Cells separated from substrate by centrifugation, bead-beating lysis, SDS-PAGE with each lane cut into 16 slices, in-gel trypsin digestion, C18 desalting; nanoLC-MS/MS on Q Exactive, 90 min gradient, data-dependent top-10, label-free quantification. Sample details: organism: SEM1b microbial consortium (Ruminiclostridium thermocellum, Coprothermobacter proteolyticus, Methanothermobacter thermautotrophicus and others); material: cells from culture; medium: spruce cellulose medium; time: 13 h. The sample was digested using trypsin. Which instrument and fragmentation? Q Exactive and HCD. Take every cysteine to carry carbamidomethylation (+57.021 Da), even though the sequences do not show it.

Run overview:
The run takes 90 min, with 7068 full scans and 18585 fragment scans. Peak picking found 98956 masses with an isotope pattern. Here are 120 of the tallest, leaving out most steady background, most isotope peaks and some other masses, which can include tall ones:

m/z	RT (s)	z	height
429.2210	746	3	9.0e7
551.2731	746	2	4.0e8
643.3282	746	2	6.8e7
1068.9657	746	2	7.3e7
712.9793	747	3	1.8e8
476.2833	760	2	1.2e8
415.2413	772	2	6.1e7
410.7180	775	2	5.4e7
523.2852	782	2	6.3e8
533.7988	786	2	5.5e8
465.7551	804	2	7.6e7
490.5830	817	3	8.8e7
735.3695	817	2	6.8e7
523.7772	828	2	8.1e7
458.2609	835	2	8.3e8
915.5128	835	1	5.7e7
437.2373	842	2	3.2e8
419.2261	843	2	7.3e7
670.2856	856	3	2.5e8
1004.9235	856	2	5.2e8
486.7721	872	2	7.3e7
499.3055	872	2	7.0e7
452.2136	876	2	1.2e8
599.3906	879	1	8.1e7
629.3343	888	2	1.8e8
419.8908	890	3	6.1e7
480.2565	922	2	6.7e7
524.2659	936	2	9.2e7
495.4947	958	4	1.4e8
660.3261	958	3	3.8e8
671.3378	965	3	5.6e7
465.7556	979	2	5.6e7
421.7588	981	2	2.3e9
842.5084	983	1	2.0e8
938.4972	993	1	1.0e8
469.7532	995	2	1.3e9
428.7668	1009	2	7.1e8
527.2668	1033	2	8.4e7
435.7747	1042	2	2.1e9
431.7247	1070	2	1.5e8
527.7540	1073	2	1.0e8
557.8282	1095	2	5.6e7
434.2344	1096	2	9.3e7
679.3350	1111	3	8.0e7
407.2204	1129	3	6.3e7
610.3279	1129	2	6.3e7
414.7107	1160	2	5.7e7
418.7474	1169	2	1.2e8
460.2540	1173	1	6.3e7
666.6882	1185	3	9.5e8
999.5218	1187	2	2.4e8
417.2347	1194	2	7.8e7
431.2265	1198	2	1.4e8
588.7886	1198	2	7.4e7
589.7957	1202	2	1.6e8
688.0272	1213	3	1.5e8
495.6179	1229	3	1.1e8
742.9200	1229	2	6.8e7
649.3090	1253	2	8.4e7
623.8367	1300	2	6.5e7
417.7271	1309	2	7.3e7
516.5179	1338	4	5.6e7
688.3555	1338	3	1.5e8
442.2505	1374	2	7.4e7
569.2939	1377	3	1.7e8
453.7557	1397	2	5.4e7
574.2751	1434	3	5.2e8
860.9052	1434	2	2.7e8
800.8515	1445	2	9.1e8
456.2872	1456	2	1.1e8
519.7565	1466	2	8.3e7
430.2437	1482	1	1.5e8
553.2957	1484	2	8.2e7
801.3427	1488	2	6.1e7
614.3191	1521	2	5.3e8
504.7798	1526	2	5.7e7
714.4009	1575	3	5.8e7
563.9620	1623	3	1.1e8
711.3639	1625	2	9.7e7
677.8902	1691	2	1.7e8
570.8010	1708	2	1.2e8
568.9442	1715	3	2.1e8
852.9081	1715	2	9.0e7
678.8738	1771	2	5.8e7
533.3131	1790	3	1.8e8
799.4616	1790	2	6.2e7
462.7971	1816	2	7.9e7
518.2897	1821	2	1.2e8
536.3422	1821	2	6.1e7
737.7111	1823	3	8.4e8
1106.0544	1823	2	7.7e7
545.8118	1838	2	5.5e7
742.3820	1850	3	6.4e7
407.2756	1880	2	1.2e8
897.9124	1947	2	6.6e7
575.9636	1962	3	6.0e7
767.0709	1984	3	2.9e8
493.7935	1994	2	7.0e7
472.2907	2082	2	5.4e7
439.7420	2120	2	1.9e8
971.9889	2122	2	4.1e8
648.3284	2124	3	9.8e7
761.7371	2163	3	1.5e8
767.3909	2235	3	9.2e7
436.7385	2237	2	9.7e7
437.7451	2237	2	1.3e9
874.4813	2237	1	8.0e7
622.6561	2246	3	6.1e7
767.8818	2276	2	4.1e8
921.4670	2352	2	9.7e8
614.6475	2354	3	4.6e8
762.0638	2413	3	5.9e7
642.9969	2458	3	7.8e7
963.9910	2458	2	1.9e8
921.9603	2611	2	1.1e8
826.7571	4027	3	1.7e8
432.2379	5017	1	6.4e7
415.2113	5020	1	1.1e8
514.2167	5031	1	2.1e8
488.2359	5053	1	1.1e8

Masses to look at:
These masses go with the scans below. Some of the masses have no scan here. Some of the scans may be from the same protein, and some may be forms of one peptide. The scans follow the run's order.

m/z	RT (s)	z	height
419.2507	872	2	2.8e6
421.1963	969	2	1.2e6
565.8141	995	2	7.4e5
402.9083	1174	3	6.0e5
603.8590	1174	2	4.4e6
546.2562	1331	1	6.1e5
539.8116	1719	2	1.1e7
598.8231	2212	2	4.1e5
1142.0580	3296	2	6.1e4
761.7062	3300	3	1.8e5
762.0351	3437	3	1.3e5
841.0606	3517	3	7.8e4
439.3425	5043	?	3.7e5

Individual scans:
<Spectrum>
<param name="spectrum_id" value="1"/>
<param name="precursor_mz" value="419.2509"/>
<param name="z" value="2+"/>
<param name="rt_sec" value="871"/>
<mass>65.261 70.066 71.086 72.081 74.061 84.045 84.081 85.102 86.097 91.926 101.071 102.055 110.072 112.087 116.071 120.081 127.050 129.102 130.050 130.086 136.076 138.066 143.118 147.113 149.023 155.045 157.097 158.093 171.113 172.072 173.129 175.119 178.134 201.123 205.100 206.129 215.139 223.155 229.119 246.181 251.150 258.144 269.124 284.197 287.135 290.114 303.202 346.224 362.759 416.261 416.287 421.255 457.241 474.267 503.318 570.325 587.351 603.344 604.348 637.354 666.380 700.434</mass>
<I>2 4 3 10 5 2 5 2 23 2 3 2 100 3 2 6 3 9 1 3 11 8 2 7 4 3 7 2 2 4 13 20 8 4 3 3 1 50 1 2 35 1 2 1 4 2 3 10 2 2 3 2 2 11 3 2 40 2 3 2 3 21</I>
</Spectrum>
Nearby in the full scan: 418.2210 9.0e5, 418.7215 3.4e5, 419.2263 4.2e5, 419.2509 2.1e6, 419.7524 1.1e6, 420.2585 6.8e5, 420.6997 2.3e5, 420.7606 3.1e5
Annotated peaks:
175.119: y1 +R
474.267: y4 +GIE
587.351: y5 +L
700.434: y6 +L
251.150: b2 +HL
421.255: b4 +LG
158.093: y1-17
287.135: y2-17
457.241: y4-17
570.325: y5-17
346.224: b3-18
223.155: a2
143.118: LG-28 internal
171.113: LG internal
284.197: LLG internal
84.045: imm. E-18
86.097: imm. L/I
102.055: imm. E
110.072: imm. H
112.087: imm. R-17
Sequence: HLLGIER (very high)

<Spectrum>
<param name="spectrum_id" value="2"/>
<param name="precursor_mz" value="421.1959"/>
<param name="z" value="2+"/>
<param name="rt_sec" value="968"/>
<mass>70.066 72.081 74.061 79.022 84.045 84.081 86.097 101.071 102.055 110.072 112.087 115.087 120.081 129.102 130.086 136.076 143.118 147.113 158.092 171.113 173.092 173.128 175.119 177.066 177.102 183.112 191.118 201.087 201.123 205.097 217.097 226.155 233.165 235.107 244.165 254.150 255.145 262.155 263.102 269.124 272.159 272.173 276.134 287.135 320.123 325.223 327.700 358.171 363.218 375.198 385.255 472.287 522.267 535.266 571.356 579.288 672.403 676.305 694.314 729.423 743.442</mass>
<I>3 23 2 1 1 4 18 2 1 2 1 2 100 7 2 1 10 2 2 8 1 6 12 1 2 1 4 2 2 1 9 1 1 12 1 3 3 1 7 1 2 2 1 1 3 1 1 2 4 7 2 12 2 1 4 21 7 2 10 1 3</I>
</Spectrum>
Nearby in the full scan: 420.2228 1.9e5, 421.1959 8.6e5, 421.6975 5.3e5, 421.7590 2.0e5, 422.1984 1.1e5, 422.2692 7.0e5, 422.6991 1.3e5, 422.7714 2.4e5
Annotated peaks:
175.119: y1 +R
375.198: y3 +AE
522.267: y4 +F
579.288: y5 +G
694.314: y6 +D
263.102: b2 +FD
320.123: b3 +G
158.092: y1-17
287.135: y2-17
358.171: y3-17
676.305: y6-18
235.107: a2
173.092: AE-28 internal
177.102: GF-28 internal
201.087: AE internal
205.097: GF internal
276.134: GFA internal
84.045: imm. E-18
102.055: imm. E
112.087: imm. R-17
120.081: imm. F
Sequence: FDGFAER (very high)
Probably mixed in: VATVSLPR, 2+, precursor 421.76. Ions: b2 171.113, b3 272.159, y2 272.173, y3 385.255, y4 472.287, y5 571.356, y6 672.403, y7 743.442

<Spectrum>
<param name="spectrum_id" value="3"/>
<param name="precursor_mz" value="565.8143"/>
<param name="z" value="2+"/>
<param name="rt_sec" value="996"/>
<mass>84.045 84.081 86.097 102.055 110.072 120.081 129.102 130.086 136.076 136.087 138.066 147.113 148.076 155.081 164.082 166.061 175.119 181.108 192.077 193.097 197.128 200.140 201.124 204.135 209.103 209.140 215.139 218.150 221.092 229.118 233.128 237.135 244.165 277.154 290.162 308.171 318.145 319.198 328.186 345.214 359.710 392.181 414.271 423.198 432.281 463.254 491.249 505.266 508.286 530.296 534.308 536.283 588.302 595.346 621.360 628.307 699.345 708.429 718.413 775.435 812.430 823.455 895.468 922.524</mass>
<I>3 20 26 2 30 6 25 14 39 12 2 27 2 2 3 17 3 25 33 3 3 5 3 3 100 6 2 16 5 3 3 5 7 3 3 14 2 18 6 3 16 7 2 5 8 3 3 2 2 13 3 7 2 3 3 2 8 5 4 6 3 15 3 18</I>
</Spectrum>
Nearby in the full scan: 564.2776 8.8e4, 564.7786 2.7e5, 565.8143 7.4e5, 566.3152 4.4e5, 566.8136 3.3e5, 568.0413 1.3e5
Annotated peaks:
147.113: y1 +K
218.150: y2 +A
319.198: y3 +T
432.281: y4 +L
595.346: y5 +Y
708.429: y6 +L
823.455: y7 +D
922.524: y8 +V
530.296: y9^2 +H
209.103: b2 +AH
308.171: b3 +V
423.198: b4 +D
536.283: b5 +L
699.345: b6 +Y
812.430: b7 +L
129.102: y1-18
130.086: y1-17
200.140: y2-18
201.124: y2-17
414.271: y4-18
290.162: b3-18
895.468: b8-18
181.108: a2
508.286: a5
197.128: LT-18 internal
209.140: HV-28 internal
215.139: LT internal
229.118: DL internal
237.135: HV internal
277.154: LY internal
328.186: VDL internal
392.181: DLY internal
491.249: VDLY internal
505.266: DLYL internal
84.081: imm. K-17
86.097: imm. L/I
110.072: imm. H
136.076: imm. Y
Sequence: AHVDLYLTAK (very high)

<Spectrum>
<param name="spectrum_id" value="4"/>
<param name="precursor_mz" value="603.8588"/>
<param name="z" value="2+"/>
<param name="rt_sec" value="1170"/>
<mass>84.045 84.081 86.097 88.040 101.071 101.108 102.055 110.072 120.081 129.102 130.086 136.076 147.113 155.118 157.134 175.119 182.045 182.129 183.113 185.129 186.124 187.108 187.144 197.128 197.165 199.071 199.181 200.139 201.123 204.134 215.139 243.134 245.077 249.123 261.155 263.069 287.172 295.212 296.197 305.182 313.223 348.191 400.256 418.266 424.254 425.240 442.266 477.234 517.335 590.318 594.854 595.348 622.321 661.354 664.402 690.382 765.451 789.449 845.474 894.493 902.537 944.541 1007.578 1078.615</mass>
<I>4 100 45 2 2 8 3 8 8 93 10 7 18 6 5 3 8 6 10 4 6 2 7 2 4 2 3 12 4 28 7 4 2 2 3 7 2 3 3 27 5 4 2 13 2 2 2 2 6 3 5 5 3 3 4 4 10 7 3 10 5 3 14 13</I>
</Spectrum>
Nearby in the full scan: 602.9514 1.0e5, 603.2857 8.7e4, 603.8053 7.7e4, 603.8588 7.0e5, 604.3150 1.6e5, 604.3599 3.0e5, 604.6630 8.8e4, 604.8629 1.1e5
Annotated peaks:
147.113: y1 +K
204.134: y2 +G
305.182: y3 +T
418.266: y4 +L
517.335: y5 +V
664.402: y6 +F
765.451: y7 +T
894.493: y8 +E
1007.578: y9 +L
1078.615: y10 +A
200.139: b2 +KA
313.223: b3 +L
442.266: b4 +E
690.382: b6 +TF
789.449: b7 +V
902.537: b8 +L
129.102: y1-18
130.086: y1-17
186.124: y2-18
187.108: y2-17
287.172: y3-18
400.256: y4-18
182.129: b2-18
183.113: b2-17
295.212: b3-18
296.197: b3-17
424.254: b4-18
425.240: b4-17
101.108: a1
594.854: prec-18^2
595.348: prec-17^2
157.134: AL-28 internal
185.129: AL internal
187.144: LT-28 internal
197.128: LT-18 internal
215.139: LT internal
243.134: LE internal
249.123: TF internal
348.191: TFV internal
477.234: ETFV internal
84.045: imm. E-18
84.081: imm. K-17
86.097: imm. L/I
102.055: imm. E
120.081: imm. F
Sequence: KALETFVLTGK (very high)

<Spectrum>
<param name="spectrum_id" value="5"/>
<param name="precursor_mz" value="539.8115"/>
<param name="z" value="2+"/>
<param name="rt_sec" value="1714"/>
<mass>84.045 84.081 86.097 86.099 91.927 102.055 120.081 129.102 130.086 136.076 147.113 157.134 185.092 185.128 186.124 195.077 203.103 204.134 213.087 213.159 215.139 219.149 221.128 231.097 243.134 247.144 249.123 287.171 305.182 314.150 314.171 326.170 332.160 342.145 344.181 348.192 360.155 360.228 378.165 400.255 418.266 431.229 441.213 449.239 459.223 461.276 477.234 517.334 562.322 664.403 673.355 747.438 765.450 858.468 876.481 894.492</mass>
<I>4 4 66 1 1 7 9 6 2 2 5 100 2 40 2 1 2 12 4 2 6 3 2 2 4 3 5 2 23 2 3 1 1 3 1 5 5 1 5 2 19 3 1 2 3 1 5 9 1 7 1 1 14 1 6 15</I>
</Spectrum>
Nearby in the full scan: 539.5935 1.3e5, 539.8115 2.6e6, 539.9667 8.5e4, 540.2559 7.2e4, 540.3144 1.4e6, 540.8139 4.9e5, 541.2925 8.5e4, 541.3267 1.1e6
Compared with scan 4, the neutral mass is about 128.09 Da lighter. Recurring here: scan 4's y1, y2, y3, y4, y5, y6, y7 and y8. Shifted by that mass: scan 4's b3 to 185.128 (b2 here), b4 to 314.171 (b3 here).
Annotated peaks:
147.113: y1 +K
204.134: y2 +G
305.182: y3 +T
418.266: y4 +L
517.334: y5 +V
664.403: y6 +F
765.450: y7 +T
894.492: y8 +E
185.128: b2 +AL
314.171: b3 +E
129.102: y1-18
130.086: y1-17
186.124: y2-18
287.171: y3-18
400.255: y4-18
747.438: y7-18
876.481: y8-18
157.134: a2
203.103: ET-28 internal
213.087: ET-18 internal
213.159: VL internal
215.139: LT internal
219.149: FV-28 internal
221.128: TF-28 internal
231.097: ET internal
243.134: LE internal
247.144: FV internal
249.123: TF internal
326.170: LET-18 internal
344.181: LET internal
348.192: TFV internal
360.155: ETF-18 internal
360.228: FVL internal
378.165: ETF internal
461.276: TFVL internal
477.234: ETFV internal
84.045: imm. E-18
84.081: imm. K-17
86.097: imm. L/I
102.055: imm. E
120.081: imm. F
Sequence: ALETFVLTGK (very high)

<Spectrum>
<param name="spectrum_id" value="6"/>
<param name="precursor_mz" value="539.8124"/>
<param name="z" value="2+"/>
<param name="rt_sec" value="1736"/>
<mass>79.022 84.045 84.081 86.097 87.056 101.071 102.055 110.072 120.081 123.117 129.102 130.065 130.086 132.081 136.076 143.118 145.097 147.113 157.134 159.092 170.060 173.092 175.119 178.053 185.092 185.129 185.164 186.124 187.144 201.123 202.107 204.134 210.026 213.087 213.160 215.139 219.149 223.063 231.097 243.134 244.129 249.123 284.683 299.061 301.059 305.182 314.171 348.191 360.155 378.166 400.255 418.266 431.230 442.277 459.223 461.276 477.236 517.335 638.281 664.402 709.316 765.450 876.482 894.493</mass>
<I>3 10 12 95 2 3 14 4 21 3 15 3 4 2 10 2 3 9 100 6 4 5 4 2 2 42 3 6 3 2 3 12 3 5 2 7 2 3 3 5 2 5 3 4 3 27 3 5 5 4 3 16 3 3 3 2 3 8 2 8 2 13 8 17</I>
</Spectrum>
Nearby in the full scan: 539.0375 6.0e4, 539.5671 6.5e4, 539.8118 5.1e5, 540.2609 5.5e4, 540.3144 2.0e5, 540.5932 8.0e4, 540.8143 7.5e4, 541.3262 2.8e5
The same precursor as scan 5 and at about the same time. Shared peaks include scan 5's y1, y2, y3, y4, y5, y6, y7 and y8.
Annotated peaks:
147.113: y1 +K
204.134: y2 +G
305.182: y3 +T
418.266: y4 +L
517.335: y5 +V
664.402: y6 +F
765.450: y7 +T
894.493: y8 +E
185.129: b2 +AL
314.171: b3 +E
129.102: y1-18
130.086: y1-17
186.124: y2-18
400.255: y4-18
876.482: y8-18
157.134: a2
185.164: VL-28 internal
187.144: LT-28 internal
213.087: ET-18 internal
213.160: VL internal
215.139: LT internal
231.097: ET internal
243.134: LE internal
249.123: TF internal
348.191: TFV internal
360.155: ETF-18 internal
378.166: ETF internal
461.276: TFVL internal
477.236: ETFV internal
84.045: imm. E-18
84.081: imm. K-17
86.097: imm. L/I
102.055: imm. E
120.081: imm. F
Sequence: ALETFVLTGK (very high)

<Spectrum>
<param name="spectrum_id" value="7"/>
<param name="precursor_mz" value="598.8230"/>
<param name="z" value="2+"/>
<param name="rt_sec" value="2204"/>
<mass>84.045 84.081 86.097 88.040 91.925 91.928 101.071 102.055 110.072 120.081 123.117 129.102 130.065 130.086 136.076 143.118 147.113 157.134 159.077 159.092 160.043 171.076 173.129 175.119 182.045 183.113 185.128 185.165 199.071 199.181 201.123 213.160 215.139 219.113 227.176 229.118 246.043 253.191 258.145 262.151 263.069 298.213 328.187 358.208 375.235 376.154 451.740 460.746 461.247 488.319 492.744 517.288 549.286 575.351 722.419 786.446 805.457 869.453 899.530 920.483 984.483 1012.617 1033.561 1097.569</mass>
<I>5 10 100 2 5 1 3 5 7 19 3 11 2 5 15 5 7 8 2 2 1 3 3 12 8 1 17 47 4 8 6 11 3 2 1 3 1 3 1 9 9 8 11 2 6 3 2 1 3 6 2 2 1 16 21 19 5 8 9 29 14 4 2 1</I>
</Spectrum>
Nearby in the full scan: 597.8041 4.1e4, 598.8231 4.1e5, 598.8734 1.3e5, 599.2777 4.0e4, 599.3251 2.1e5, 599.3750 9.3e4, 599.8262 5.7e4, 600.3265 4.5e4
Annotated peaks:
175.119: y1 +R
262.151: y2 +S
375.235: y3 +L
488.319: y4 +L
575.351: y5 +S
722.419: y6 +F
869.453: y7 +M(ox)
984.483: y8 +D
492.744: y8^2
1097.569: y9 +L
549.286: y9^2
213.160: b2 +VL
328.187: b3 +D
358.208: y3-17
805.457: y7-64
920.483: y8-64
460.746: y8-64^2
1033.561: y9-64
517.288: y9-64^2
185.165: a2
173.129: SL-28 internal
183.113: SL-18 internal
199.181: LL-28 internal
201.123: SL internal
227.176: LL internal
229.118: LD internal
263.069: DM(ox) internal
376.154: LDM(ox) internal
86.097: imm. L/I
88.040: imm. D
120.081: imm. F
Sequence: VLDM(ox)FSLLSR (very high)

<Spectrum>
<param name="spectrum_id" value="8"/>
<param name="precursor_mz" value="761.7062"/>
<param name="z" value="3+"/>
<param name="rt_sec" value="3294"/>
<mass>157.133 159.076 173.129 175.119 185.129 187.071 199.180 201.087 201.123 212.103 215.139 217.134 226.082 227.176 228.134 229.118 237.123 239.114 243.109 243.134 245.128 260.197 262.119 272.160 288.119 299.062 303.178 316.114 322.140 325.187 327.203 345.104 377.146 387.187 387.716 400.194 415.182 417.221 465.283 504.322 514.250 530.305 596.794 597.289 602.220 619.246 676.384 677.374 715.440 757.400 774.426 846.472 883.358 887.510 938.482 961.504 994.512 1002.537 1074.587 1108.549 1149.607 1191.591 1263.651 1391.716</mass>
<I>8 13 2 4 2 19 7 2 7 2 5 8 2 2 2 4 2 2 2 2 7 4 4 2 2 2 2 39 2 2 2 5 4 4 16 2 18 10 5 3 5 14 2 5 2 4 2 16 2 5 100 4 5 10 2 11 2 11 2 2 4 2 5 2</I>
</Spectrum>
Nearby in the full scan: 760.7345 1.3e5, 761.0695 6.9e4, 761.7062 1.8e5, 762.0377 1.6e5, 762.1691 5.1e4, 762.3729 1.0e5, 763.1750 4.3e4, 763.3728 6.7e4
Annotated peaks:
175.119: y1 +R
303.178: y2 +Q
417.221: y3 +N
530.305: y4 +I
677.374: y5 +F
774.426: y6 +P
387.716: y6^2
887.510: y7 +I
1002.537: y8 +D
1149.607: y9 +F
1263.651: y10 +N
1391.716: y12 +GA
187.071: b2 +DA
316.114: b3 +E
415.182: b4 +V
514.250: b5 +V
400.194: y3-17
757.400: y6-17
597.289: b6-18
159.076: a2
288.119: a3
387.187: a4
173.129: VT-28 internal
201.087: AE internal
201.123: VT internal
217.134: PF-28 internal
228.134: IN internal
229.118: EV internal
243.109: NQ internal
245.128: PF internal
262.119: NF internal
377.146: NFD internal
Sequence: DAEVVTYNGANFDIPFINQR (very high)

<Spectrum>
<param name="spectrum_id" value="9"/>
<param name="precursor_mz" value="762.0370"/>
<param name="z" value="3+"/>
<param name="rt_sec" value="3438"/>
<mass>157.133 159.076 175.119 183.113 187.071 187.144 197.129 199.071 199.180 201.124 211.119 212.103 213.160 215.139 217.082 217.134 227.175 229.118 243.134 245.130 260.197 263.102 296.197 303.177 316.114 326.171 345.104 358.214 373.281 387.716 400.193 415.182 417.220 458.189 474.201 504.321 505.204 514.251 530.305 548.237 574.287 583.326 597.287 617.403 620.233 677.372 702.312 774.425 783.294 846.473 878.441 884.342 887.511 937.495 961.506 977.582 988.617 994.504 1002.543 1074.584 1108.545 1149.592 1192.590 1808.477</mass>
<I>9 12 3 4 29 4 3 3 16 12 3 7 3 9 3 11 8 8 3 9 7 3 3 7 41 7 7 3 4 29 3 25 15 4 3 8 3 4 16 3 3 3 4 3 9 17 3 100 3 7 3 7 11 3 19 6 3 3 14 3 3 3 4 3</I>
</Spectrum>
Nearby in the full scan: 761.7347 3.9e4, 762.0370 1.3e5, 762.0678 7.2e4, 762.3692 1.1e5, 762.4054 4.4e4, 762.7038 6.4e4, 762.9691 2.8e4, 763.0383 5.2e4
Compared with scan 8, this peptide measures about 0.99 Da heavier. The peaks in common include that scan's y2, y3, y4, y5, y6, y6^2, y7 and y8.
Annotated peaks:
175.119: y1 +R
303.177: y2 +Q
417.220: y3 +N
530.305: y4 +I
677.372: y5 +F
774.425: y6 +P
387.716: y6^2
887.511: y7 +I
1002.543: y8 +D
187.071: b2 +DA
316.114: b3 +E
415.182: b4 +V
514.251: b5 +V
400.193: y3-17
597.287: b6-18
159.076: a2
183.113: VT-18 internal
201.124: VT internal
217.134: PF-28 internal
229.118: EV internal
245.130: PF internal
263.102: FD internal
326.171: DIP internal
358.214: IPF internal
Sequence: DAEVVTYN(deam)GANFDIPFINQR (moderate); else DAEVVTYNGAN(deam)FDIPFINQR (very low)

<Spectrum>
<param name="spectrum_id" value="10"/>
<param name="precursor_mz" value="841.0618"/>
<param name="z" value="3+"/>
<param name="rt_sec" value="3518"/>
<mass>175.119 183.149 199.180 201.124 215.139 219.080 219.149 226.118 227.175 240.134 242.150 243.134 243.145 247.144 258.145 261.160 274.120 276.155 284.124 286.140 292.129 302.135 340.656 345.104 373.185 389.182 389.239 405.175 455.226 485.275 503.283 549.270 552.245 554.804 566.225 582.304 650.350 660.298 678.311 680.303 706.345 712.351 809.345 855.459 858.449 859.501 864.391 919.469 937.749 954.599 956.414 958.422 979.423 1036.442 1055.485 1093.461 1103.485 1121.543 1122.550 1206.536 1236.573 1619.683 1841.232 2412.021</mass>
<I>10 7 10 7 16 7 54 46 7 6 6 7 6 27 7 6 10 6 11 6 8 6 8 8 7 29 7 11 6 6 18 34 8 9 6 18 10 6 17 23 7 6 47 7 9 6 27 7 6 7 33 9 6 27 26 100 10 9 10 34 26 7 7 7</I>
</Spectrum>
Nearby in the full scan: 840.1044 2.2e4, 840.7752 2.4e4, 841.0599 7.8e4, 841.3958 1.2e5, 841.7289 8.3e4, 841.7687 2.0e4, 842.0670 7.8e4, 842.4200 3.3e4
Annotated peaks:
276.155: y2 +EK
389.239: y3 +L
549.270: y4 +C
678.311: y5 +E
864.391: y6 +W
979.423: y7 +D
1036.442: y8 +G
1093.461: y9 +G
1206.536: y10 +L
247.144: b2 +FV
1055.485: b8
258.145: y2-18
660.298: y5-18
455.226: b4-17
219.149: a2
199.180: LL-28 internal
215.139: LE-28 internal
226.118: PQ internal
227.175: LL internal
243.134: LE internal
261.160: FL internal
274.120: CL internal
292.129: QY internal
389.182: PQY internal
405.175: QEF internal
503.283: EFLL internal
552.245: PQYY internal
680.303: PQYYQ internal
809.345: PQYYQE internal
Sequence: FVPQYYQEFLLGGDWECLEK (very high)

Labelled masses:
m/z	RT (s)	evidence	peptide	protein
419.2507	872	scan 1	HLLGIER	Conserved protein (B5Y9X0)
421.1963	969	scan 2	FDGFAER	Conserved protein (B5Y9X0)
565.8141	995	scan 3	AHVDLYLTAK	Conserved protein (B5Y9X0)
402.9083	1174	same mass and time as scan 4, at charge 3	KALETFVLTGK	Putative 3,4-dihydroxyphenylacetate 2,3-dioxygenase (B5Y7Y6)
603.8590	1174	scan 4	KALETFVLTGK	Putative 3,4-dihydroxyphenylacetate 2,3-dioxygenase (B5Y7Y6)
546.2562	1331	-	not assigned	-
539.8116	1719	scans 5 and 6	ALETFVLTGK	Putative 3,4-dihydroxyphenylacetate 2,3-dioxygenase (B5Y7Y6)
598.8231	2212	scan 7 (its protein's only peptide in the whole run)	VLDM(ox)FSLLSR	ABC-2 type transporter (L7VIP5) (rests on one peptide)
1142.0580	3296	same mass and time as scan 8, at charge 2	DAEVVTYNGANFDIPFINQR	Conserved protein (B5Y9X0)
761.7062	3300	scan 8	DAEVVTYNGANFDIPFINQR	Conserved protein (B5Y9X0)
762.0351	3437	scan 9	DAEVVTYN(deam)GANFDIPFINQR (uncertain)	Conserved protein (B5Y9X0)
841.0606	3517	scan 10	FVPQYYQEFLLGGDWECLEK	Conserved protein (B5Y9X0)
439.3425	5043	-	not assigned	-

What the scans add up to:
- Scans 1, 2, 3, 8, 9 and 10: 5 peptides of Conserved protein (COPRO5265_1265, B5Y9X0, Coprothermobacter proteolyticus). These scans cover residues 14-20, 85-104, 117-126, 144-150 and 158-177 of its 201 residues.
- Scans 4, 5 and 6: 2 peptides of Putative 3,4-dihydroxyphenylacetate 2,3-dioxygenase (COPRO5265_0525, B5Y7Y6, Coprothermobacter proteolyticus). These scans cover residues 15-25 of its 176 residues.